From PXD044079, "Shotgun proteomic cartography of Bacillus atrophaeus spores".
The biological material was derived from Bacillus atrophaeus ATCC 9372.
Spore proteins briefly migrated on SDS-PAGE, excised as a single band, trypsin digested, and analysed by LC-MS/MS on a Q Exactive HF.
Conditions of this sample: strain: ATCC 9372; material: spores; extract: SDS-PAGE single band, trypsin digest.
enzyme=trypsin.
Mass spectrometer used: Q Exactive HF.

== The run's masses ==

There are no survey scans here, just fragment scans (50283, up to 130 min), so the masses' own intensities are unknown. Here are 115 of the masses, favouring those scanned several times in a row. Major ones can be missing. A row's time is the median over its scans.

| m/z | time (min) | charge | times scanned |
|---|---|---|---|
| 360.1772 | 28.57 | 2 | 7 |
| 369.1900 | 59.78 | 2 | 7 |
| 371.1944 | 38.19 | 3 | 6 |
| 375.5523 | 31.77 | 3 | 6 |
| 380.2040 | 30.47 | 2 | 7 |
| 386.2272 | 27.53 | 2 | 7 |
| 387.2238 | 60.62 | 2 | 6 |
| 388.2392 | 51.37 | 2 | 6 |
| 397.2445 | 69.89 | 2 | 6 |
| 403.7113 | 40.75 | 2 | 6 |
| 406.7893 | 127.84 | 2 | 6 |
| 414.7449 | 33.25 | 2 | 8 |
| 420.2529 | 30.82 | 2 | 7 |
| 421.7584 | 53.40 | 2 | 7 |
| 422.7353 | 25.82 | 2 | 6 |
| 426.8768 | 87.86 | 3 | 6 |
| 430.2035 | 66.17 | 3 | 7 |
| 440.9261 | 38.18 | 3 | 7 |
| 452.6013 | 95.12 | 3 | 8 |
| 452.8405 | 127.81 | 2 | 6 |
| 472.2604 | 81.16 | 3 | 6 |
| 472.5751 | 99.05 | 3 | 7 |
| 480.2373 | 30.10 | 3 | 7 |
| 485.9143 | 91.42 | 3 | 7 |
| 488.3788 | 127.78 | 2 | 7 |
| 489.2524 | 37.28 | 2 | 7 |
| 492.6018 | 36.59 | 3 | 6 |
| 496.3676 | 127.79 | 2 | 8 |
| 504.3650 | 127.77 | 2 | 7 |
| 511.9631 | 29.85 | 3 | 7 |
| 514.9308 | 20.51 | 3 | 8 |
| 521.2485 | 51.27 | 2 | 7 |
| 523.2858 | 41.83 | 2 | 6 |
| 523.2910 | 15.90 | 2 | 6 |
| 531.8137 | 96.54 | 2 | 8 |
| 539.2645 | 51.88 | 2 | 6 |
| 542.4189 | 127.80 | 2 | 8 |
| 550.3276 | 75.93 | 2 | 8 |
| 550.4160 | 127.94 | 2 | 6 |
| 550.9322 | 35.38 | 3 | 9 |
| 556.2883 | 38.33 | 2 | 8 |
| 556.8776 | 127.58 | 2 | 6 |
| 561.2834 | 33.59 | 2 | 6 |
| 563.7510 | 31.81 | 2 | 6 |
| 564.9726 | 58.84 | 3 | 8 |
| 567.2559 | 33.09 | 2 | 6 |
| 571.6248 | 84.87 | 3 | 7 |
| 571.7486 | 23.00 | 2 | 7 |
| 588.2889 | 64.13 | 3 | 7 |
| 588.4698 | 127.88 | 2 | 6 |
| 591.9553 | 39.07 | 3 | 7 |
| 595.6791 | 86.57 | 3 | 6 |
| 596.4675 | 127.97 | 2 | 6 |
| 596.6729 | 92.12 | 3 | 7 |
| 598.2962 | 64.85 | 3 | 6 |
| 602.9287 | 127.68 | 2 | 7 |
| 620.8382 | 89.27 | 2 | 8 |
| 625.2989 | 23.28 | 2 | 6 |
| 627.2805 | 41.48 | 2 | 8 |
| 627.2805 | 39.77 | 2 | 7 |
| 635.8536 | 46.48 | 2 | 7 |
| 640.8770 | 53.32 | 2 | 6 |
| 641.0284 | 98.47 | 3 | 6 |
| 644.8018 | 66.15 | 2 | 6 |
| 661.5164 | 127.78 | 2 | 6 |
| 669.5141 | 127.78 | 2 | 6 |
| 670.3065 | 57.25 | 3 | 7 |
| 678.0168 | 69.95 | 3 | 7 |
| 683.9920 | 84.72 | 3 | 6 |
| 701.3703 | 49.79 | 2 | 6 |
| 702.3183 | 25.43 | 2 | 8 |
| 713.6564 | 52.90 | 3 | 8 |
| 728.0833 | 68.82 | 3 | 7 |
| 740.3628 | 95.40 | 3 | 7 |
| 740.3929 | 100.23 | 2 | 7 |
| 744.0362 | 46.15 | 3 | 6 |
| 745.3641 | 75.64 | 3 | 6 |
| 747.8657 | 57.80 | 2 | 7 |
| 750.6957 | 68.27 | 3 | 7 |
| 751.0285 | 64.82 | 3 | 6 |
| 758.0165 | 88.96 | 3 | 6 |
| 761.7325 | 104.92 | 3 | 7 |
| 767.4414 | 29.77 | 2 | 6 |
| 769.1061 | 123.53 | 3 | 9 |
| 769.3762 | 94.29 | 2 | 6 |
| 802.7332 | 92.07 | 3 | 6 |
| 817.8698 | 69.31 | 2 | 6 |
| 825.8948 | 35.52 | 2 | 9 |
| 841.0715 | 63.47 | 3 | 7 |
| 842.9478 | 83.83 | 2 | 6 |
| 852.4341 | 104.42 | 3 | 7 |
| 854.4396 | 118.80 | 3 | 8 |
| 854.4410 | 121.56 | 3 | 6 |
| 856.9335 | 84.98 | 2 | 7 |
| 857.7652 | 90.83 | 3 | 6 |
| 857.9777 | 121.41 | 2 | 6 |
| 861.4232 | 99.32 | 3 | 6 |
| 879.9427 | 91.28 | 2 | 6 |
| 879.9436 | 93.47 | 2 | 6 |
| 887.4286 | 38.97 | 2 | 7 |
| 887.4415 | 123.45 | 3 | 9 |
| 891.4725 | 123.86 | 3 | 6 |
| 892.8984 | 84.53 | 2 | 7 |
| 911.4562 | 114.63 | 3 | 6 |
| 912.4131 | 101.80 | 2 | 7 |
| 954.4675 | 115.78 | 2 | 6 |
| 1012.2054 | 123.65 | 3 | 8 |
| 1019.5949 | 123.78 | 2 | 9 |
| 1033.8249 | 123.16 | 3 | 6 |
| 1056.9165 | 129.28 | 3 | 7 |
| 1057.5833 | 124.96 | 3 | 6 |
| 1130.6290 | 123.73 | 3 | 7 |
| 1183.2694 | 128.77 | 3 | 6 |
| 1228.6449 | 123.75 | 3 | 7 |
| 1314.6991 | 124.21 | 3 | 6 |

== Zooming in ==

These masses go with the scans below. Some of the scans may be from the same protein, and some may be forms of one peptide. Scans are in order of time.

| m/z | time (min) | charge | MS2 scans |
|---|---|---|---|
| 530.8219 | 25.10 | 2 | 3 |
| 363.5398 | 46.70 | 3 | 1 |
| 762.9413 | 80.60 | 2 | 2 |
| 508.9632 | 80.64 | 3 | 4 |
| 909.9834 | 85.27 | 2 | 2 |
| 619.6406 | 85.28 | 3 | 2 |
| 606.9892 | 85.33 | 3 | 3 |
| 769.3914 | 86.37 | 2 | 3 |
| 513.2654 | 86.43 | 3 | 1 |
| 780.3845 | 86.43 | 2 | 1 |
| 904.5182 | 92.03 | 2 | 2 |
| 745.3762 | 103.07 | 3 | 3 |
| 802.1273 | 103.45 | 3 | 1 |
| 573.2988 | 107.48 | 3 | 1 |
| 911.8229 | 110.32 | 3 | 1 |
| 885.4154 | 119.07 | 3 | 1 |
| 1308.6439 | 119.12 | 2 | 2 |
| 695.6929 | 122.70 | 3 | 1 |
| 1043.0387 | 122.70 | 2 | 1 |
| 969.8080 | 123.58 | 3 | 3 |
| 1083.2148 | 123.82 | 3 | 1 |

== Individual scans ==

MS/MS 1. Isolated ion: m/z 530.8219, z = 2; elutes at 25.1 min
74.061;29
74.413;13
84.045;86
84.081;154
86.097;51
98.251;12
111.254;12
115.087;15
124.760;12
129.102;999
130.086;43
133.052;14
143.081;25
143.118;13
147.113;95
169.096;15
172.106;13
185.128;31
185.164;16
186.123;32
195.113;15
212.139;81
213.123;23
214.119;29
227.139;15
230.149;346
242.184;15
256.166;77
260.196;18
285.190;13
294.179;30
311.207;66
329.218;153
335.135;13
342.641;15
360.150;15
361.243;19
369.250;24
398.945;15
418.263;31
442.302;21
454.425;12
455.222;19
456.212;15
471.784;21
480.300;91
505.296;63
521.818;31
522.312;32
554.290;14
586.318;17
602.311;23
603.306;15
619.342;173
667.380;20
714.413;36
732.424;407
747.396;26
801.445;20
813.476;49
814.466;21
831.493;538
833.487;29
Matches:
1) TKVLNSGTLK | secure
Protein: Pyruvate kinase (BATR1942_12375, A0ABM5M011)
Fragment assignments:
* 74.061 = a1
* 84.081 = Imm-K-NH3
* 86.097 = Imm-L/I
* 129.102 = y1-H2O
* 130.086 = y1-NH3
* 147.113 = y1
* 212.139 = b2-H2O
* 213.123 = b2-NH3
* 230.149 = b2
* 242.184 = y2-H2O
* 260.196 = y2
* 311.207 = b3-H2O
* 329.218 = b3
* 360.150 = internal NSGT
* 361.243 = y3
* 418.263 = y4
* 442.302 = b4
* 471.784 = y9-NH3(2+)
* 480.300 = y9(2+)
* 505.296 = y5
* 521.818 = precursor-H2O(2+)
* 522.312 = precursor-NH3(2+)
* 602.311 = y6-NH3
* 619.342 = y6
* 714.413 = y7-H2O
* 732.424 = y7
* 801.445 = b8
* 813.476 = y8-H2O
* 814.466 = y8-NH3
* 831.493 = y8

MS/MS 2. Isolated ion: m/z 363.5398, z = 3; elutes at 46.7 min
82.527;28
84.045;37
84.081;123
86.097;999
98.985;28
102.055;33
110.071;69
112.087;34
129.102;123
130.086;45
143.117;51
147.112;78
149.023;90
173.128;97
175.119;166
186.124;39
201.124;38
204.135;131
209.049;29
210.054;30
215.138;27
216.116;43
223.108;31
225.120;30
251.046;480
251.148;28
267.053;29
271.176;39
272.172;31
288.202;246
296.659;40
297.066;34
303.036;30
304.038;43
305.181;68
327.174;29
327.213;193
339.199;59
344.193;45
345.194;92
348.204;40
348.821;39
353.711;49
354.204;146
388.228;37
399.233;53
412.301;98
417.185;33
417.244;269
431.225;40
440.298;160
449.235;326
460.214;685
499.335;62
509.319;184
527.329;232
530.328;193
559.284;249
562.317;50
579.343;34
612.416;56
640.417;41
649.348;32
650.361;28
Matches:
1) RSTDVLEIR | secure
Protein: Pyruvate kinase (BATR1942_12375, A0ABM5M011)
Fragment assignments:
* 84.045 = Imm-E-H2O
* 86.097 = Imm-L/I
* 102.055 = Imm-E
* 112.087 = Imm-R-NH3
* 175.119 = y1
* 271.176 = y2-NH3
* 288.202 = y2
* 327.174 = b3-H2O
* 399.233 = y3-H2O
* 417.244 = y3
* 449.235 = b8-NH3(2+)
* 460.214 = b4
* 530.328 = y4
* 559.284 = b5
Probably co-isolated: RLGISLSGTGK/3 at m/z 363.55, with y1 147.112, y2 204.135, y3 305.181, b3 327.213, b4 440.298, b5 527.329, y6 562.317, b6 640.417, y7 649.348

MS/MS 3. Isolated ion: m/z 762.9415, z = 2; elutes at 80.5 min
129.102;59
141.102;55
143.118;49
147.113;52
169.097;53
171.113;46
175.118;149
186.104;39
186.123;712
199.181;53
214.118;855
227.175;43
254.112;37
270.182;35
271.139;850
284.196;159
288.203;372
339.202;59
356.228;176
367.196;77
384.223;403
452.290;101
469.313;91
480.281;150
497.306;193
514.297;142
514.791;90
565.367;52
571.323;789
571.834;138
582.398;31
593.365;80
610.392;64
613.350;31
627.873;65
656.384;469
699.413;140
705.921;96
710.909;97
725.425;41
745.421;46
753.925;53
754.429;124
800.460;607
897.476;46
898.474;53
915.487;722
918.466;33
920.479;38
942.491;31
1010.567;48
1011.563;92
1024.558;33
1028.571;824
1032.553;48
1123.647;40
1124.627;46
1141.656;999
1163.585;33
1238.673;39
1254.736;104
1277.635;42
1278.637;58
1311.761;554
Matches:
1) NVGILLDTKGPEIR | secure
Protein: Pyruvate kinase (BATR1942_12375, A0ABM5M011)
Fragment assignments:
* 143.118 = internal GI-CO
* 171.113 = internal GI
* 175.118 = y1
* 186.123 = a2
* 199.181 = internal IL-CO
* 214.118 = b2
* 227.175 = internal IL
* 254.112 = b3-NH3
* 270.182 = internal VGI
* 271.139 = b3
* 284.196 = internal GIL
* 288.203 = y2
* 356.228 = a4
* 367.196 = b4-NH3
* 384.223 = b4
* 469.313 = a5
* 480.281 = b5-NH3
* 497.306 = b5
* 514.297 = y4
* 514.791 = y9(2+)
* 571.323 = y5
* 582.398 = a6
* 593.365 = b6-NH3
* 610.392 = b6
* 627.873 = y11(2+)
* 656.384 = y12(2+)
* 699.413 = y6
* 705.921 = y13(2+)
* 754.429 = precursor-NH3(2+)
* 800.460 = y7
* 897.476 = y8-H2O
* 898.474 = y8-H2O iso1
* 915.487 = y8
* 1010.567 = y9-H2O
* 1028.571 = y9
* 1123.647 = y10-H2O
* 1124.627 = y10-NH3
* 1141.656 = y10
* 1254.736 = y11
* 1311.761 = y12

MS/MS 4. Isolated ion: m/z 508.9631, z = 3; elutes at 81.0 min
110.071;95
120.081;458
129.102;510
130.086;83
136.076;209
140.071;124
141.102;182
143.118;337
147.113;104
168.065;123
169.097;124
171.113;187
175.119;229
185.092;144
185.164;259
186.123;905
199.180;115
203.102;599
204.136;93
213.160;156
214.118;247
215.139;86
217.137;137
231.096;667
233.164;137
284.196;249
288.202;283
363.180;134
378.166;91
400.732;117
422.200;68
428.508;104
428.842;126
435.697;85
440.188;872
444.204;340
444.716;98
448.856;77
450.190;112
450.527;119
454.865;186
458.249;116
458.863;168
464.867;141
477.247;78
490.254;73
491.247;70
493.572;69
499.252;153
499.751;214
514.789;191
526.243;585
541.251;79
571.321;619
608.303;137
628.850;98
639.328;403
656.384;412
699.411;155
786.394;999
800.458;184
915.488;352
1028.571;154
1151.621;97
Same neutral mass as scan 3, in a different charge state and at about the same time. Shared peaks include scan 3's y2, y5, y6, y7, y8, y9, y9(2+) and y12(2+).
Matches:
1) NVGILLDTKGPEIR | secure
Protein: Pyruvate kinase (BATR1942_12375, A0ABM5M011)
Fragment assignments:
* 175.119 = y1
* 186.123 = a2
* 214.118 = b2
* 284.196 = internal GIL
* 288.202 = y2
* 400.732 = y7(2+)
* 458.249 = y8(2+)
* 514.789 = y9(2+)
* 571.321 = y5
* 656.384 = y12(2+)
* 699.411 = y6
* 800.458 = y7
* 915.488 = y8
* 1028.571 = y9

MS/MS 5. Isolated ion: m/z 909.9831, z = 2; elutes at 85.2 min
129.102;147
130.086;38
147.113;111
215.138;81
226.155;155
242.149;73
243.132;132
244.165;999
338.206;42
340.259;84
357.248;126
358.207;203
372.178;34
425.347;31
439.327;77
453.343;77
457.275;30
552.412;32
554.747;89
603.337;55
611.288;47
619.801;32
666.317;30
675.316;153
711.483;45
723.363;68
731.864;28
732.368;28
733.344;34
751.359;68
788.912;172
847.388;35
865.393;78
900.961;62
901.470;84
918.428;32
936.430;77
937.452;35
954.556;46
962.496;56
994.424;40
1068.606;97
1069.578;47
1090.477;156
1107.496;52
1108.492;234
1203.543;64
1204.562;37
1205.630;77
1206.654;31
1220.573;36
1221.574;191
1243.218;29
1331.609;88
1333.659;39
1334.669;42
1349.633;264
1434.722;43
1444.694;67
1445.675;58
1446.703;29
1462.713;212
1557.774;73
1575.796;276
Matches:
1) ELLEEHNAGDIQIIPK | secure
Protein: Pyruvate kinase (BATR1942_12375, A0ABM5M011)
Fragment assignments:
* 129.102 = y1-H2O
* 130.086 = y1-NH3
* 147.113 = y1
* 215.138 = a2
* 226.155 = y2-H2O
* 242.149 = internal IQ
* 243.132 = b2
* 244.165 = y2
* 338.206 = b3-H2O
* 357.248 = y3
* 372.178 = internal LEE
* 554.747 = b10(2+)
* 603.337 = y11(2+)
* 611.288 = b11(2+)
* 666.317 = b12-H2O(2+)
* 675.316 = b12(2+)
* 711.483 = y6
* 723.363 = y13-H2O(2+)
* 731.864 = b13(2+)
* 732.368 = y13(2+)
* 733.344 = b6-H2O
* 751.359 = b6
* 788.912 = y14(2+)
* 847.388 = b7-H2O
* 865.393 = b7
* 900.961 = precursor-H2O(2+)
* 901.470 = precursor-NH3(2+)
* 918.428 = b8-H2O
* 936.430 = b8
* 954.556 = y9
* 1068.606 = y10
* 1090.477 = b10-H2O
* 1108.492 = b10
* 1203.543 = b11-H2O
* 1204.562 = b11-NH3
* 1221.574 = b11
* 1331.609 = b12-H2O
* 1349.633 = b12
* 1434.722 = a13
* 1444.694 = b13-H2O
* 1445.675 = b13-NH3
* 1446.703 = y13-NH3
* 1462.713 = b13
* 1557.774 = b14-H2O
* 1575.796 = b14

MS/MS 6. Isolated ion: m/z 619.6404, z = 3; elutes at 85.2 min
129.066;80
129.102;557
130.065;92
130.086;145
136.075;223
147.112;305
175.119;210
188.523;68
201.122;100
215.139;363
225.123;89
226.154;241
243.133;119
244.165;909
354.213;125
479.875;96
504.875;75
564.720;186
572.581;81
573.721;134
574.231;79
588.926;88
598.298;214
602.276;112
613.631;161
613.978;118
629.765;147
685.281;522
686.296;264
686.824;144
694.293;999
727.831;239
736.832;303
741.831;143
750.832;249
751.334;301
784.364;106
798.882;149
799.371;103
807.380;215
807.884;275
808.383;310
Matches:
1) ELLEEHNAGDIQIIPK with a calcium ion in place of two protons (+37.947 Da) (unlocalised) | uncertain
Protein: Pyruvate kinase (BATR1942_12375, A0ABM5M011), if the peptide is right
Fragment assignments:
* 129.066 = internal AG
* 129.102 = y1-H2O
* 130.086 = y1-NH3
* 147.112 = y1
* 215.139 = a2
* 225.123 = b2-H2O
* 226.154 = y2-H2O
* 243.133 = b2
* 244.165 = y2
* 564.720 = b10-H2O(2+)
* 573.721 = b10(2+)
* 613.631 = precursor-H2O(3+)
* 685.281 = b12-H2O(2+)
* 686.824 = y12(2+)
* 694.293 = b12(2+)
* 741.831 = b13-H2O(2+)
* 750.832 = b13(2+)
* 751.334 = b13(2+) iso1
* 798.882 = y14-H2O(2+)
* 799.371 = y14-NH3(2+)
* 807.380 = b14(2+)
* 807.884 = y14(2+)
* 808.383 = y14(2+) iso1

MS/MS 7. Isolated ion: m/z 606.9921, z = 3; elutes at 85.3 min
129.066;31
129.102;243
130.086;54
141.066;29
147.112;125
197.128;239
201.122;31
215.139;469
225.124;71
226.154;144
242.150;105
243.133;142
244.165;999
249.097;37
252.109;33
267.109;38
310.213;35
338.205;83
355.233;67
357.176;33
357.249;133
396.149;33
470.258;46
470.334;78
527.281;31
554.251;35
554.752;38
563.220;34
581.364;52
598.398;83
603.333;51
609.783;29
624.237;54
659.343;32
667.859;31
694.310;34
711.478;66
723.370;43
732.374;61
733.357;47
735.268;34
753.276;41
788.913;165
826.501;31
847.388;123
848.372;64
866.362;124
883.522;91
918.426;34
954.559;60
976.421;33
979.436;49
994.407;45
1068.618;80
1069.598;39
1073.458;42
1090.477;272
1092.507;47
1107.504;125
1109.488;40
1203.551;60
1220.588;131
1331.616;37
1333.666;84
The same neutral mass as scan 5, at another charge and at about the same time. Recurring here: scan 5's y1, y2, y3, y6, y9, y11(2+), y13(2+) and y14(2+).
Matches:
1) ELLEEHNAGDIQIIPK | secure
Protein: Pyruvate kinase (BATR1942_12375, A0ABM5M011)
Fragment assignments:
* 129.066 = internal AG
* 129.102 = y1-H2O
* 130.086 = y1-NH3
* 147.112 = y1
* 215.139 = a2
* 225.124 = b2-H2O
* 226.154 = y2-H2O
* 242.150 = internal IQ
* 243.133 = b2
* 244.165 = y2
* 249.097 = internal EH-H2O
* 252.109 = internal HN
* 267.109 = internal EH
* 338.205 = b3-H2O
* 355.233 = internal IQI
* 357.176 = internal DIQ
* 357.249 = y3
* 396.149 = internal EEH
* 470.258 = internal DIQI
* 470.334 = y4
* 554.752 = b10(2+)
* 581.364 = y5-NH3
* 598.398 = y5
* 603.333 = y11(2+)
* 659.343 = y12-NH3(2+)
* 667.859 = y12(2+)
* 711.478 = y6
* 723.370 = y13-H2O(2+)
* 732.374 = y13(2+)
* 733.357 = b6-H2O
* 788.913 = y14(2+)
* 826.501 = y7
* 847.388 = b7-H2O
* 848.372 = b7-NH3
* 883.522 = y8
* 918.426 = b8-H2O
* 954.559 = y9
* 1090.477 = b10-H2O
* 1203.551 = b11-H2O
* 1331.616 = b12-H2O

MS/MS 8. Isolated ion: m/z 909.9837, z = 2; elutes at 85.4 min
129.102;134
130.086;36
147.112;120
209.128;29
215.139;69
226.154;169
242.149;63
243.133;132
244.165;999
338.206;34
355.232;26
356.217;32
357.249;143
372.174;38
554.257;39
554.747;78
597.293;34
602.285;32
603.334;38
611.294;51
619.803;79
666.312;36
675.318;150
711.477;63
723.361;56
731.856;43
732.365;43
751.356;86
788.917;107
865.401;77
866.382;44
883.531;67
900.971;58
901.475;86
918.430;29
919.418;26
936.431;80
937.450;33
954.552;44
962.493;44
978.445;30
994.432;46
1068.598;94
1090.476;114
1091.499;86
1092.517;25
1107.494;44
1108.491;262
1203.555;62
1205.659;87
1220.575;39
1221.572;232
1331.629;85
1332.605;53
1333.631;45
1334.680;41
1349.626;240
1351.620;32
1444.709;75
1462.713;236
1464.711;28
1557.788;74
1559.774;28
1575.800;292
The same precursor as scan 5 and at about the same time. Recurring here: scan 5's y1, y2, y3, y6, y9, y10, y11(2+) and y14(2+).
Matches:
1) ELLEEHNAGDIQIIPK | secure
Protein: Pyruvate kinase (BATR1942_12375, A0ABM5M011)
Fragment assignments:
* 129.102 = y1-H2O
* 130.086 = y1-NH3
* 147.112 = y1
* 215.139 = a2
* 226.154 = y2-H2O
* 242.149 = internal IQ
* 243.133 = b2
* 244.165 = y2
* 338.206 = b3-H2O
* 355.232 = internal IQI
* 356.217 = b3
* 357.249 = y3
* 372.174 = internal LEE
* 554.747 = b10(2+)
* 602.285 = b11-H2O(2+)
* 603.334 = y11(2+)
* 611.294 = b11(2+)
* 666.312 = b12-H2O(2+)
* 675.318 = b12(2+)
* 711.477 = y6
* 723.361 = a6
* 731.856 = b13(2+)
* 732.365 = b13(2+) iso1
* 751.356 = b6
* 788.917 = y14(2+)
* 865.401 = b7
* 883.531 = y8
* 900.971 = precursor-H2O(2+)
* 901.475 = precursor-NH3(2+)
* 918.430 = b8-H2O
* 919.418 = b8-NH3
* 936.431 = b8
* 954.552 = y9
* 1068.598 = y10
* 1090.476 = b10-H2O
* 1108.491 = b10
* 1203.555 = b11-H2O
* 1205.659 = y11
* 1221.572 = b11
* 1331.629 = b12-H2O
* 1332.605 = b12-NH3
* 1349.626 = b12
* 1444.709 = b13-H2O
* 1462.713 = b13
* 1557.788 = b14-H2O
* 1575.800 = b14

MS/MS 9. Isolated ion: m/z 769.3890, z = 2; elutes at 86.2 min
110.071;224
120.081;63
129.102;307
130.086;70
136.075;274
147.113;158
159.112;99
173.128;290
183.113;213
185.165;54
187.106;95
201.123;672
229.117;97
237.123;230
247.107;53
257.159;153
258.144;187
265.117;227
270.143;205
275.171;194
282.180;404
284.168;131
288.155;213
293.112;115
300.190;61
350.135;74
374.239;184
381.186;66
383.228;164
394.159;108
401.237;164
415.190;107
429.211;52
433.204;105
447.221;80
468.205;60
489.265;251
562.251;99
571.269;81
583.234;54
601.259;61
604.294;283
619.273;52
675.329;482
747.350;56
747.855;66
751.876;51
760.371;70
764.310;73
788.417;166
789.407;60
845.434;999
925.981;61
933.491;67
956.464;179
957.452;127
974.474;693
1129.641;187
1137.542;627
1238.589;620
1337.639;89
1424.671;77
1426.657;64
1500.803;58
Matches:
1) ISVTYEGLADDVQK | secure
Protein: Pyruvate kinase (BATR1942_12375, A0ABM5M011)
Fragment assignments:
* 129.102 = y1-H2O
* 130.086 = y1-NH3
* 136.075 = Imm-Y
* 147.113 = y1
* 159.112 = internal SV-CO
* 173.128 = a2
* 183.113 = b2-H2O
* 187.106 = internal SV
* 201.123 = b2
* 237.123 = internal TY-CO
* 247.107 = internal TY-H2O
* 257.159 = y2-H2O
* 258.144 = y2-NH3
* 265.117 = internal TY
* 270.143 = internal SVT-H2O
* 275.171 = y2
* 282.180 = b3-H2O
* 288.155 = internal SVT
* 293.112 = internal YE
* 300.190 = b3
* 350.135 = internal YEG
* 374.239 = y3
* 383.228 = b4-H2O
* 394.159 = internal TYE
* 401.237 = b4
* 489.265 = y4
* 604.294 = y5
* 675.329 = y6
* 788.417 = y7
* 845.434 = y8
* 956.464 = y9-H2O
* 957.452 = y9-NH3
* 974.474 = y9
* 1137.542 = y10
* 1238.589 = y11
* 1337.639 = y12
* 1424.671 = y13

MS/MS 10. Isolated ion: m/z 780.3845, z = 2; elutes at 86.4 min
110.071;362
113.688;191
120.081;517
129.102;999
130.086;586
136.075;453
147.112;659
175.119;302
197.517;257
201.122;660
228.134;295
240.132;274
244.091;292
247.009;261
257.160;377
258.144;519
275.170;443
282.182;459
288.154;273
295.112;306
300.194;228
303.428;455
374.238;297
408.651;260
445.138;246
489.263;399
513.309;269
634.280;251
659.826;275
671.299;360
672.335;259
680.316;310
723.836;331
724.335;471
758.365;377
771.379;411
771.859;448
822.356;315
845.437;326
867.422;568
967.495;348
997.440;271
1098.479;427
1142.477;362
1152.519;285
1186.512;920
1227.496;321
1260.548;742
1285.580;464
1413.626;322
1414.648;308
Relative to scan 9, this peptide measures about 21.99 Da heavier. Shared peaks include that scan's b2, b3, y1, y2, y3 and y4. Moved by the same mass: that scan's y8 to 867.422.
Matches:
1) ISVTYEGLADDVQK and a sodium ion in place of a proton (+21.982 Da), position not fixed by the fragments | probable
Protein: Pyruvate kinase (BATR1942_12375, A0ABM5M011)
Fragment assignments:
* 129.102 = y1-H2O
* 130.086 = y1-NH3
* 136.075 = Imm-Y
* 147.112 = y1
* 201.122 = b2
* 228.134 = internal VQ
* 257.160 = y2-H2O
* 258.144 = y2-NH3
* 275.170 = y2
* 282.182 = b3-H2O
* 288.154 = internal SVT
* 300.194 = b3
* 374.238 = y3
* 489.263 = y4
* 680.316 = y12(2+)
* 723.836 = y13(2+)
* 724.335 = y13(2+) iso1
* 771.379 = precursor-H2O(2+)
* 771.859 = precursor-NH3(2+)
* 845.437 = b8-H2O
* 867.422 = y8
* 1142.477 = y10-NH3
* 1186.512 = b11
* 1260.548 = y11
* 1285.580 = b12
* 1413.626 = b13

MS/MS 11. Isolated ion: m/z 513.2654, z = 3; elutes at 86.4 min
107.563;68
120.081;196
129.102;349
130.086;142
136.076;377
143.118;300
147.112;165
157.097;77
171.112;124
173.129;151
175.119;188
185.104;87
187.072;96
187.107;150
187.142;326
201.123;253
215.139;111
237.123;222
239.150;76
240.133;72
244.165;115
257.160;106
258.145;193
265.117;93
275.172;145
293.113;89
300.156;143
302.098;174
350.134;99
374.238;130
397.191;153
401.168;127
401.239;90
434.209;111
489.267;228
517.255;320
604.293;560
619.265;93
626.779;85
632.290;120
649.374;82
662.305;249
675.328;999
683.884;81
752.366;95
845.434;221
Same neutral mass as scan 9, at another charge and at about the same time. Shared peaks include that scan's b4, y1, y2, y3, y4, y5, y6 and y8.
Matches:
1) ISVTYEGLADDVQK | secure
Protein: Pyruvate kinase (BATR1942_12375, A0ABM5M011)
Fragment assignments:
* 129.102 = y1-H2O
* 130.086 = y1-NH3
* 136.076 = Imm-Y
* 143.118 = internal GL-CO
* 147.112 = y1
* 171.112 = internal GL
* 173.129 = a2
* 187.072 = internal EG
* 187.107 = internal SV
* 201.123 = b2
* 237.123 = internal TY-CO
* 257.160 = y2-H2O
* 258.145 = y2-NH3
* 265.117 = internal TY
* 275.172 = y2
* 293.113 = internal YE
* 300.156 = internal EGL
* 302.098 = internal ADD
* 350.134 = internal YEG
* 374.238 = y3
* 401.168 = internal ADDV
* 401.239 = b4
* 489.267 = y4
* 604.293 = y5
* 675.328 = y6
* 845.434 = y8

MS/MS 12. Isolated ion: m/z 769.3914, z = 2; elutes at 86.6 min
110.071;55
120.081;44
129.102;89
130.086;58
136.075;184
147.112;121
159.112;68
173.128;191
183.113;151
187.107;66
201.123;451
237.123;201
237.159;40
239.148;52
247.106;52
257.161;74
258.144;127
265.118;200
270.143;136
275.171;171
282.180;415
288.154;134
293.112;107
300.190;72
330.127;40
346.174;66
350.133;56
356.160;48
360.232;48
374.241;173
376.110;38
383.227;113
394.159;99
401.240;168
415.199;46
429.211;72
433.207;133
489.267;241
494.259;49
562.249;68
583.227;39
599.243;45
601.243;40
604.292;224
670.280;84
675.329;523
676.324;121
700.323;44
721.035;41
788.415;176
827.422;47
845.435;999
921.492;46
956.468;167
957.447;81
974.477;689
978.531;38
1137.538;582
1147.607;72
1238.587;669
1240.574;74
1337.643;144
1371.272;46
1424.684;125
Same precursor as scan 9 and at about the same time. Recurring here: scan 9's y6, y7, y8, y9, y10, y11, y12 and y13.
Matches:
1) ISVTYEGLADDVQK | secure
Protein: Pyruvate kinase (BATR1942_12375, A0ABM5M011)
Fragment assignments:
* 129.102 = y1-H2O
* 130.086 = y1-NH3
* 136.075 = Imm-Y
* 147.112 = y1
* 159.112 = internal SV-CO
* 173.128 = a2
* 183.113 = b2-H2O
* 187.107 = internal SV
* 201.123 = b2
* 237.123 = internal TY-CO
* 247.106 = internal TY-H2O
* 257.161 = y2-H2O
* 258.144 = y2-NH3
* 265.118 = internal TY
* 270.143 = internal SVT-H2O
* 275.171 = y2
* 282.180 = b3-H2O
* 288.154 = internal SVT
* 293.112 = internal YE
* 300.190 = b3
* 330.127 = internal DDV
* 350.133 = internal YEG
* 374.241 = y3
* 383.227 = b4-H2O
* 394.159 = internal TYE
* 401.240 = b4
* 489.267 = y4
* 604.292 = y5
* 675.329 = y6
* 788.415 = y7
* 827.422 = y8-H2O
* 845.435 = y8
* 956.468 = y9-H2O
* 957.447 = y9-NH3
* 974.477 = y9
* 1137.538 = y10
* 1238.587 = y11
* 1337.643 = y12
* 1424.684 = y13

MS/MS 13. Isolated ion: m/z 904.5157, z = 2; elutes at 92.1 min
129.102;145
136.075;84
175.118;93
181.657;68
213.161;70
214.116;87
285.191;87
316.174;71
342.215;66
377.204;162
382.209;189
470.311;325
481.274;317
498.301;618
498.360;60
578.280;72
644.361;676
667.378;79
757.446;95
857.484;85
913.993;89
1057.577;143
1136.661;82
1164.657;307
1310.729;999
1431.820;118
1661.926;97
Matches:
1) KGVNVPGVSVNLPGITEK | probable
Protein: Pyruvate kinase (BATR1942_12375, A0ABM5M011)
Fragment assignments:
* 129.102 = y1-H2O
* 214.116 = internal VN
* 285.191 = b3
* 377.204 = y3
* 382.209 = b4-NH3
* 470.311 = a5
* 481.274 = b5-NH3
* 498.301 = b5
* 644.361 = y6
* 757.446 = y7
* 1057.577 = y10
* 1164.657 = b12
* 1310.729 = y13
* 1431.820 = b15
* 1661.926 = b17

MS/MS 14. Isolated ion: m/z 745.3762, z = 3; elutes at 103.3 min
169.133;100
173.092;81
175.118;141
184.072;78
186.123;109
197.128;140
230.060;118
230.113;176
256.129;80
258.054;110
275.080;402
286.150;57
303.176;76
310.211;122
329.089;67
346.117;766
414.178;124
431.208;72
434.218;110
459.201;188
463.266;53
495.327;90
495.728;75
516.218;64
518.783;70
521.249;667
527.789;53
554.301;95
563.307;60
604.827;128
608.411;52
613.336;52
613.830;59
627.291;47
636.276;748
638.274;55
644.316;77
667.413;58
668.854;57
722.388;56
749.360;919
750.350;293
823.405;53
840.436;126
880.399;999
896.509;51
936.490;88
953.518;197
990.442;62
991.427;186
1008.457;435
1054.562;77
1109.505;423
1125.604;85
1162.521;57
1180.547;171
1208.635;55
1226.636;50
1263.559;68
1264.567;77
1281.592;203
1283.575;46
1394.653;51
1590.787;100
Matches:
1) C(cam)NALGKPVITATQMLDSMQR | secure
Protein: Pyruvate kinase (BATR1942_12375, A0ABM5M011)
Fragment assignments:
* 169.133 = internal PV-CO
* 173.092 = internal TA
* 175.118 = y1
* 186.123 = internal GK
* 197.128 = internal PV
* 230.113 = internal TQ
* 258.054 = b2-NH3
* 275.080 = b2
* 286.150 = y2-NH3
* 303.176 = y2
* 310.211 = internal PVI
* 329.089 = b3-NH3
* 346.117 = b3
* 431.208 = a4
* 434.218 = y3
* 459.201 = b4
* 495.728 = y8-H2O(2+)
* 516.218 = b5
* 518.783 = b10-H2O(2+)
* 521.249 = y4
* 527.789 = b10(2+)
* 554.301 = b11-H2O(2+)
* 563.307 = b11(2+)
* 604.827 = b12-H2O(2+)
* 613.830 = b12(2+)
* 627.291 = b6-NH3
* 636.276 = y5
* 644.316 = b6
* 668.854 = b13-H2O(2+)
* 749.360 = y6
* 823.405 = b8-NH3
* 840.436 = b8
* 880.399 = y7
* 936.490 = b9-NH3
* 953.518 = b9
* 990.442 = y8-H2O
* 991.427 = y8-NH3
* 1008.457 = y8
* 1054.562 = b10
* 1109.505 = y9
* 1125.604 = b11
* 1162.521 = y10-H2O
* 1180.547 = y10
* 1208.635 = b12-H2O
* 1264.567 = y11-NH3
* 1281.592 = y11
* 1590.787 = y14

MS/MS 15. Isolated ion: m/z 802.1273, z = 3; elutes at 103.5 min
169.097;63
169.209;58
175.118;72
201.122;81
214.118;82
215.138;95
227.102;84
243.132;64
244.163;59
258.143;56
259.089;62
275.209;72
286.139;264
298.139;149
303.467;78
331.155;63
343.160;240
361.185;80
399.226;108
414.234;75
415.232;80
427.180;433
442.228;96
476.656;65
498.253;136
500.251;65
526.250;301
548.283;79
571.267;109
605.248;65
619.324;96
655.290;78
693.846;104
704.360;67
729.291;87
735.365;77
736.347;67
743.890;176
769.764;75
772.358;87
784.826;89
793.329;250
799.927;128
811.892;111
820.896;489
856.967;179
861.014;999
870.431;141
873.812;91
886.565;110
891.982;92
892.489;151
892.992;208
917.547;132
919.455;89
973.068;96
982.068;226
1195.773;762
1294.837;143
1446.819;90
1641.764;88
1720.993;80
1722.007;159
Matches:
1) GDLGVEIPAEEVPLVQKELIKK | probable
Protein: Pyruvate kinase (BATR1942_12375, A0ABM5M011)
Fragment assignments:
* 258.143 = a3
* 275.209 = y2
* 286.139 = b3
* 298.139 = internal PAE
* 343.160 = b4
* 414.234 = a5
* 427.180 = internal PAEE
* 442.228 = b5
* 526.250 = internal PAEEV
* 571.267 = b6
* 861.014 = y15(2+)
* 886.565 = y7
* 917.547 = y16(2+)
* 973.068 = y17-H2O(2+)
* 982.068 = y17(2+)
* 1195.773 = y10
* 1294.837 = y11
* 1720.993 = y15
* 1722.007 = y15 iso1

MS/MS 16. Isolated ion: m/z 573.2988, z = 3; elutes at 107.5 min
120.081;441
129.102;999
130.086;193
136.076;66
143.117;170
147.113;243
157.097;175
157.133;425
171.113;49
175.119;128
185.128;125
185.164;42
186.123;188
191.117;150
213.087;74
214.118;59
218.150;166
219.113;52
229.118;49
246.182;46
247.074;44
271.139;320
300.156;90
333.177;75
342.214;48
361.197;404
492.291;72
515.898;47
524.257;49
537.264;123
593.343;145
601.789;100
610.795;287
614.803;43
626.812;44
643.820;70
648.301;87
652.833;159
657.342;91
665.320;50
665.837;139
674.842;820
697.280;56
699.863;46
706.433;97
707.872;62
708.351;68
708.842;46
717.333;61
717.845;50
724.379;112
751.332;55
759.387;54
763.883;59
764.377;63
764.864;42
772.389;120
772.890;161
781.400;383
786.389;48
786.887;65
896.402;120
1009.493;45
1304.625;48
Matches:
1) GVNVPGVSVNLPGITEK and a calcium ion in place of two protons (+37.947 Da), position not fixed by the fragments | uncertain
Protein: Pyruvate kinase (BATR1942_12375, A0ABM5M011), if the peptide is right
Fragment assignments:
* 129.102 = a2
* 130.086 = y1-NH3
* 143.117 = internal GI-CO
* 147.113 = y1
* 157.097 = b2
* 171.113 = internal GI
* 186.123 = internal VN-CO
* 214.118 = internal VN
* 271.139 = b3
* 665.837 = y13-H2O(2+)
* 674.842 = y13(2+)
* 724.379 = y14(2+)
* 772.389 = y15-H2O(2+)
* 772.890 = y15-NH3(2+)
* 781.400 = y15(2+)

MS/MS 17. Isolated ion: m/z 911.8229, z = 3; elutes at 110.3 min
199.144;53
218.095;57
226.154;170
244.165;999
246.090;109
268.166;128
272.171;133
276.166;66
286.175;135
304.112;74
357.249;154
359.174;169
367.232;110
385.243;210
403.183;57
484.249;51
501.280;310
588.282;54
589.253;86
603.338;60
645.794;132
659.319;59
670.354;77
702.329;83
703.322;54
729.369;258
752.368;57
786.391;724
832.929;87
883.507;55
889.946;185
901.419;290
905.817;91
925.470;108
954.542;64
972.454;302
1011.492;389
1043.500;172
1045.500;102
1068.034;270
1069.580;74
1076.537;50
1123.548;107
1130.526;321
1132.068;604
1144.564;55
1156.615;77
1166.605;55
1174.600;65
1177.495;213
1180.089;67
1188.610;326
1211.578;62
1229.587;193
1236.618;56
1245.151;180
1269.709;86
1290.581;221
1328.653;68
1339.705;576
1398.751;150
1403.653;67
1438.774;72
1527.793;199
Matches:
1) STDVLEIRELLEEHNAGDIQIIPK via the M+1 peak | secure
Protein: Pyruvate kinase (BATR1942_12375, A0ABM5M011)
Fragment assignments:
* 226.154 = y2-H2O
* 244.165 = y2
* 304.112 = b3
* 357.249 = y3
* 403.183 = b4
* 603.338 = y11(2+)
* 832.929 = b14(2+)
* 889.946 = b15(2+)
* 905.817 = precursor-NH3(3+)
* 925.470 = b16(2+)
* 1011.492 = b18(2+)
* 1068.034 = b19(2+)
* 1123.548 = b20-NH3(2+)
* 1132.068 = b20(2+)
* 1156.615 = b10
* 1180.089 = b21-NH3(2+)
* 1188.610 = b21(2+)
* 1245.151 = b22(2+)
* 1269.709 = b11
* 1398.751 = b12
* 1527.793 = b13

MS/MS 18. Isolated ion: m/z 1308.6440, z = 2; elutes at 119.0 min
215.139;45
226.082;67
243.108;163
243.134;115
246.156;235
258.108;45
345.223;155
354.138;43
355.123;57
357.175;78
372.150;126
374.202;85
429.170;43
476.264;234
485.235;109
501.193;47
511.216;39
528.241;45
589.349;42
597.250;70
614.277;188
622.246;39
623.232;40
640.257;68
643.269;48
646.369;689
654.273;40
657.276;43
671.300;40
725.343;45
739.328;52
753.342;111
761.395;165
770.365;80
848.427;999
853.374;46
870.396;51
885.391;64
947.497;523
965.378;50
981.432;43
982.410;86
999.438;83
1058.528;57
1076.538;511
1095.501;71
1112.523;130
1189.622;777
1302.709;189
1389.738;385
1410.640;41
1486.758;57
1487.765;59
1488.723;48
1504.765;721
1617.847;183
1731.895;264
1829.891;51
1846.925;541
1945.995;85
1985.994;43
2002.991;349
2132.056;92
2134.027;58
Matches:
1) IENQEGVDNIDSILEVSDGLMVAR | secure
Protein: Pyruvate kinase (BATR1942_12375, A0ABM5M011)
Fragment assignments:
* 215.139 = a2
* 243.108 = internal NQ
* 243.134 = b2
* 246.156 = y2
* 258.108 = internal QE
* 345.223 = y3
* 354.138 = internal ENQ-H2O
* 357.175 = b3
* 372.150 = internal ENQ
* 429.170 = internal NQEG
* 476.264 = y4
* 485.235 = b4
* 501.193 = internal ENQE
* 589.349 = y5
* 597.250 = b5-NH3
* 614.277 = b5
* 646.369 = y6
* 654.273 = b6-NH3
* 671.300 = b6
* 753.342 = b7-NH3
* 761.395 = y7
* 770.365 = b7
* 848.427 = y8
* 885.391 = b8
* 947.497 = y9
* 981.432 = b9-H2O
* 982.410 = b9-NH3
* 999.438 = b9
* 1058.528 = y10-H2O
* 1076.538 = y10
* 1095.501 = b10-NH3
* 1112.523 = b10
* 1189.622 = y11
* 1302.709 = y12
* 1389.738 = y13
* 1410.640 = b13-NH3
* 1486.758 = y14-H2O
* 1487.765 = y14-H2O iso1
* 1504.765 = y14
* 1617.847 = y15
* 1731.895 = y16
* 1829.891 = y17-NH3
* 1846.925 = y17
* 1945.995 = y18
* 1985.994 = y19-NH3
* 2002.991 = y19
* 2132.056 = y20

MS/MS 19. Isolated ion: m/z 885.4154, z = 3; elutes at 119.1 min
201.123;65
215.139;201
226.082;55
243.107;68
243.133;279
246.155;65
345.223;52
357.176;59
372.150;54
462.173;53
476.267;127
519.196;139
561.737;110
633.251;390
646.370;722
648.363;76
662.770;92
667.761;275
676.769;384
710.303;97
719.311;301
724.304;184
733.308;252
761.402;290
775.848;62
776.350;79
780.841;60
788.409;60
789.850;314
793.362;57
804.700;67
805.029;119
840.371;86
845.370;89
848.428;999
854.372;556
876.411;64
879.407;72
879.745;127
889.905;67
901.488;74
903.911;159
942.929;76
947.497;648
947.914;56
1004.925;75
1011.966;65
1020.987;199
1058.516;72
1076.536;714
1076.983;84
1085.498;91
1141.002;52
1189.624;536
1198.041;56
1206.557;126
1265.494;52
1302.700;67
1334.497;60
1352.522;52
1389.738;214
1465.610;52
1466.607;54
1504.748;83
Compared with scan 18, the neutral mass is about 37.95 Da heavier. Shared peaks include that scan's y7, y8, y9, y10, y11, y12, y13 and y14.
Matches:
1) IENQEGVDNIDSILEVSDGLMVAR, carrying a calcium ion in place of two protons (+37.947 Da) at an undetermined site | probable
Protein: Pyruvate kinase (BATR1942_12375, A0ABM5M011)
Fragment assignments:
* 201.123 = internal SI
* 215.139 = a2
* 243.107 = internal NQ
* 243.133 = b2
* 246.155 = y2
* 345.223 = y3
* 357.176 = b3
* 372.150 = internal ENQ
* 476.267 = y4
* 646.370 = y6
* 761.402 = y7
* 804.700 = y22(3+)
* 805.029 = y22(3+) iso1
* 848.428 = y8
* 879.407 = precursor-H2O(3+)
* 879.745 = precursor-NH3(3+)
* 942.929 = y17(2+)
* 947.497 = y9
* 1011.966 = y19-H2O(2+)
* 1020.987 = y19(2+)
* 1058.516 = y10-H2O
* 1076.536 = y10
* 1076.983 = y20-NH3(2+)
* 1085.498 = y20(2+)
* 1189.624 = y11
* 1198.041 = y22-NH3(2+)
* 1206.557 = y22(2+)
* 1265.494 = b11
* 1302.700 = y12
* 1334.497 = b12-H2O
* 1352.522 = b12
* 1389.738 = y13
* 1465.610 = b13
* 1466.607 = b13 iso1
* 1504.748 = y14

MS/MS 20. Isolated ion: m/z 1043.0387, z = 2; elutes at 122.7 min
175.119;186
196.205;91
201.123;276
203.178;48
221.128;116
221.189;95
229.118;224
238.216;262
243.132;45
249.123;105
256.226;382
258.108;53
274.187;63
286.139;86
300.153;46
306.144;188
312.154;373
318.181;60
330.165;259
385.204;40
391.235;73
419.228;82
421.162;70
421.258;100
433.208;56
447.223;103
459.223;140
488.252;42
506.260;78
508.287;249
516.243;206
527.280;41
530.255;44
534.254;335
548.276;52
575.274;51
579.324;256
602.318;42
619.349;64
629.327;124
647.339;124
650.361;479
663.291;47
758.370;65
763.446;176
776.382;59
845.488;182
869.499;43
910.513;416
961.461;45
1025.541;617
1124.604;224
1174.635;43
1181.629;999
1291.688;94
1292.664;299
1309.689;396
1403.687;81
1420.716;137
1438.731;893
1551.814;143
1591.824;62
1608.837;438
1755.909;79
Matches:
1) DITFGIEQGVDFIAASFVR | secure
Protein: Pyruvate kinase (BATR1942_12375, A0ABM5M011)
Fragment assignments:
* 175.119 = y1
* 201.123 = a2
* 221.128 = internal TF-CO
* 229.118 = b2
* 243.132 = internal IE
* 249.123 = internal TF
* 258.108 = internal EQ
* 274.187 = y2
* 300.153 = internal GIE
* 306.144 = internal TFG
* 312.154 = b3-H2O
* 318.181 = internal FGI
* 330.165 = b3
* 419.228 = internal ITFG
* 421.258 = y3
* 447.223 = internal FGIE
* 459.223 = b4-H2O
* 506.260 = a5
* 508.287 = y4
* 516.243 = b5-H2O
* 534.254 = b5
* 579.324 = y5
* 629.327 = b6-H2O
* 647.339 = b6
* 650.361 = y6
* 758.370 = b7-H2O
* 763.446 = y7
* 776.382 = b7
* 910.513 = y8
* 961.461 = b9
* 1025.541 = y9
* 1124.604 = y10
* 1181.629 = y11
* 1291.688 = y12-H2O
* 1292.664 = y12-NH3
* 1309.689 = y12
* 1420.716 = y13-H2O
* 1438.731 = y13
* 1551.814 = y14
* 1608.837 = y15
* 1755.909 = y16

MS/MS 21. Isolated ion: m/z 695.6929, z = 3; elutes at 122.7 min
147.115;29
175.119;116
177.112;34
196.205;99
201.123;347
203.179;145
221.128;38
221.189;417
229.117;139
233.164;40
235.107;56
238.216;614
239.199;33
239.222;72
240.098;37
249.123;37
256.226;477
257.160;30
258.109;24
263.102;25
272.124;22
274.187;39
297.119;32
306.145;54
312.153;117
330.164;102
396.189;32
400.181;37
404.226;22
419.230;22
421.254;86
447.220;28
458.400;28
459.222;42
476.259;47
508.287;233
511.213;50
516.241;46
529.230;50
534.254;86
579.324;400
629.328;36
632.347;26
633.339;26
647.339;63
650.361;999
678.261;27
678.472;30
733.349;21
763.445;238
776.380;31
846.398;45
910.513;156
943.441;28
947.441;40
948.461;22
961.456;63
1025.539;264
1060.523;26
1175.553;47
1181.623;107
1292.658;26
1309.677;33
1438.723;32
The same neutral mass as scan 20, at another charge and at about the same time. Shared peaks include that scan's y5, y6, y7, y8, y9, y11, y12 and y13.
Matches:
1) DITFGIEQGVDFIAASFVR | secure
Protein: Pyruvate kinase (BATR1942_12375, A0ABM5M011)
Fragment assignments:
* 175.119 = y1
* 201.123 = a2
* 221.128 = internal TF-CO
* 229.117 = b2
* 235.107 = internal SF
* 240.098 = internal EQ-H2O
* 249.123 = internal TF
* 257.160 = y2-NH3
* 258.109 = internal EQ
* 263.102 = internal DF
* 272.124 = internal GVD
* 274.187 = y2
* 306.145 = internal TFG
* 312.153 = b3-H2O
* 330.164 = b3
* 400.181 = internal QGVD
* 404.226 = y3-NH3
* 419.230 = internal ITFG
* 421.254 = y3
* 447.220 = internal FGIE
* 459.222 = b4-H2O
* 508.287 = y4
* 516.241 = b5-H2O
* 534.254 = b5
* 579.324 = y5
* 629.328 = b6-H2O
* 632.347 = y6-H2O
* 633.339 = y6-NH3
* 647.339 = b6
* 650.361 = y6
* 763.445 = y7
* 776.380 = b7
* 910.513 = y8
* 943.441 = b9-H2O
* 961.456 = b9
* 1025.539 = y9
* 1060.523 = b10
* 1175.553 = b11
* 1181.623 = y11
* 1292.658 = y12-NH3
* 1309.677 = y12
* 1438.723 = y13

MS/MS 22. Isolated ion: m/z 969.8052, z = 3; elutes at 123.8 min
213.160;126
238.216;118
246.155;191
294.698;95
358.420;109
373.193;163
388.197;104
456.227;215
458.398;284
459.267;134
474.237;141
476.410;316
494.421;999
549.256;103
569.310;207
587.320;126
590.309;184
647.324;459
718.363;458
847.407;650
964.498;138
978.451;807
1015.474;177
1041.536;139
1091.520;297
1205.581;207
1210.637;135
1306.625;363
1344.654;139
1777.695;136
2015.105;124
Matches:
1) IVC(cam)TIGPASESIEMLTNLMEAGMNVAR | secure
Protein: Pyruvate kinase (BATR1942_12375, A0ABM5M011)
Fragment assignments:
* 213.160 = b2
* 246.155 = y2
* 373.193 = b3
* 456.227 = b4-H2O
* 459.267 = y4
* 474.237 = b4
* 569.310 = b5-H2O
* 587.320 = b5
* 590.309 = y5
* 647.324 = y6
* 718.363 = y7
* 847.407 = y8
* 978.451 = y9
* 1091.520 = y10
* 1205.581 = y11
* 1306.625 = y12

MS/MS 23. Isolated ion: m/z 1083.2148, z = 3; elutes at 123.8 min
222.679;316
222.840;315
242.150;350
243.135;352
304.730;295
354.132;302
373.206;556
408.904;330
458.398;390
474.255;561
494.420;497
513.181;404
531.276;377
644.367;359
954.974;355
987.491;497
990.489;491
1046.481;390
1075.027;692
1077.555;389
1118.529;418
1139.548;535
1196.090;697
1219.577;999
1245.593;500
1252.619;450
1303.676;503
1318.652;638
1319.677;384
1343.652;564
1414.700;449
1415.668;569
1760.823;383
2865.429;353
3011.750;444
Matches:
1) TREMENGAIELVAGTELIVTMDEVLGTPEK via the M+2 peak | favoured
2) TREMEN(deam)GAIELVAGTELIVTMDEVLGTPEK via the M+1 peak | outside chance
Either deamidation, or the instrument picked a heavier isotope.
Protein: Pyruvate kinase (BATR1942_12375, A0ABM5M011)
Fragment assignments, taking the likeliest candidate:
* 242.150 = internal GAI
* 373.206 = y3
* 474.255 = y4
* 531.276 = y5
* 644.367 = y6
* 987.491 = y9
* 1118.529 = y10
* 1219.577 = y11
* 1318.652 = y12
* 1343.652 = b12
* 1414.700 = b13

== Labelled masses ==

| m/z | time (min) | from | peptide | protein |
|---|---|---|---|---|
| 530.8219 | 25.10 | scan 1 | TKVLNSGTLK | Pyruvate kinase (A0ABM5M011) |
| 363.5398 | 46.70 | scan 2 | RSTDVLEIR | Pyruvate kinase (A0ABM5M011) |
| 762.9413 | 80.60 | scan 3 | NVGILLDTKGPEIR | Pyruvate kinase (A0ABM5M011) |
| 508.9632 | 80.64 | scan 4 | NVGILLDTKGPEIR | Pyruvate kinase (A0ABM5M011) |
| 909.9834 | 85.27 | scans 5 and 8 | ELLEEHNAGDIQIIPK | Pyruvate kinase (A0ABM5M011) |
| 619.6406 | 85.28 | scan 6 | ELLEEHNAGDIQIIPK with a calcium ion in place of two protons (+37.947 Da) (unlocalised) (only a guess) | Pyruvate kinase (A0ABM5M011), if the peptide is right |
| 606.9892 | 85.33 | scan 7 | ELLEEHNAGDIQIIPK | Pyruvate kinase (A0ABM5M011) |
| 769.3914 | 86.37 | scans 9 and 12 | ISVTYEGLADDVQK | Pyruvate kinase (A0ABM5M011) |
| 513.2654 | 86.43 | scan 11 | ISVTYEGLADDVQK | Pyruvate kinase (A0ABM5M011) |
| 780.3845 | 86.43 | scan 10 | ISVTYEGLADDVQK with a sodium ion in place of a proton (+21.982 Da); the site is not settled | Pyruvate kinase (A0ABM5M011) |
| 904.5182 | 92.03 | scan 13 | KGVNVPGVSVNLPGITEK | Pyruvate kinase (A0ABM5M011) |
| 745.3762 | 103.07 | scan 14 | C(cam)NALGKPVITATQMLDSMQR | Pyruvate kinase (A0ABM5M011) |
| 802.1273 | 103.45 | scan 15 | GDLGVEIPAEEVPLVQKELIKK | Pyruvate kinase (A0ABM5M011) |
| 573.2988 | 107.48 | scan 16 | GVNVPGVSVNLPGITEK and a calcium ion in place of two protons (+37.947 Da), position not fixed by the fragments (only a guess) | Pyruvate kinase (A0ABM5M011), if the peptide is right |
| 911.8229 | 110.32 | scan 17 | STDVLEIRELLEEHNAGDIQIIPK via the M+1 peak | Pyruvate kinase (A0ABM5M011) |
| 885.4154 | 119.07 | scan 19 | IENQEGVDNIDSILEVSDGLMVAR + a calcium ion in place of two protons (+37.947 Da) (site open) | Pyruvate kinase (A0ABM5M011) |
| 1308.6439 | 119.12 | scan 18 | IENQEGVDNIDSILEVSDGLMVAR | Pyruvate kinase (A0ABM5M011) |
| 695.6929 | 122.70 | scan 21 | DITFGIEQGVDFIAASFVR | Pyruvate kinase (A0ABM5M011) |
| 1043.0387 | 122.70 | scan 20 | DITFGIEQGVDFIAASFVR | Pyruvate kinase (A0ABM5M011) |
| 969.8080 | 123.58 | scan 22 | IVC(cam)TIGPASESIEMLTNLMEAGMNVAR | Pyruvate kinase (A0ABM5M011) |
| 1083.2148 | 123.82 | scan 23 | TREMENGAIELVAGTELIVTMDEVLGTPEK via the M+2 peak (uncertain) | Pyruvate kinase (A0ABM5M011) |

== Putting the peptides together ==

- Scans 1, 2, 3, 4, 5, 7, 8, 9, 10, 11, 12, 13, 14, 15, 17, 18, 19, 20, 21, 22 and 23: 13 peptides of Pyruvate kinase (BATR1942_12375, A0ABM5M011). These scans cover residues 6-32, 60-117, 144-153, 156-173 and 177-286 of its 585 residues. Scans 6 and 16 may belong here too.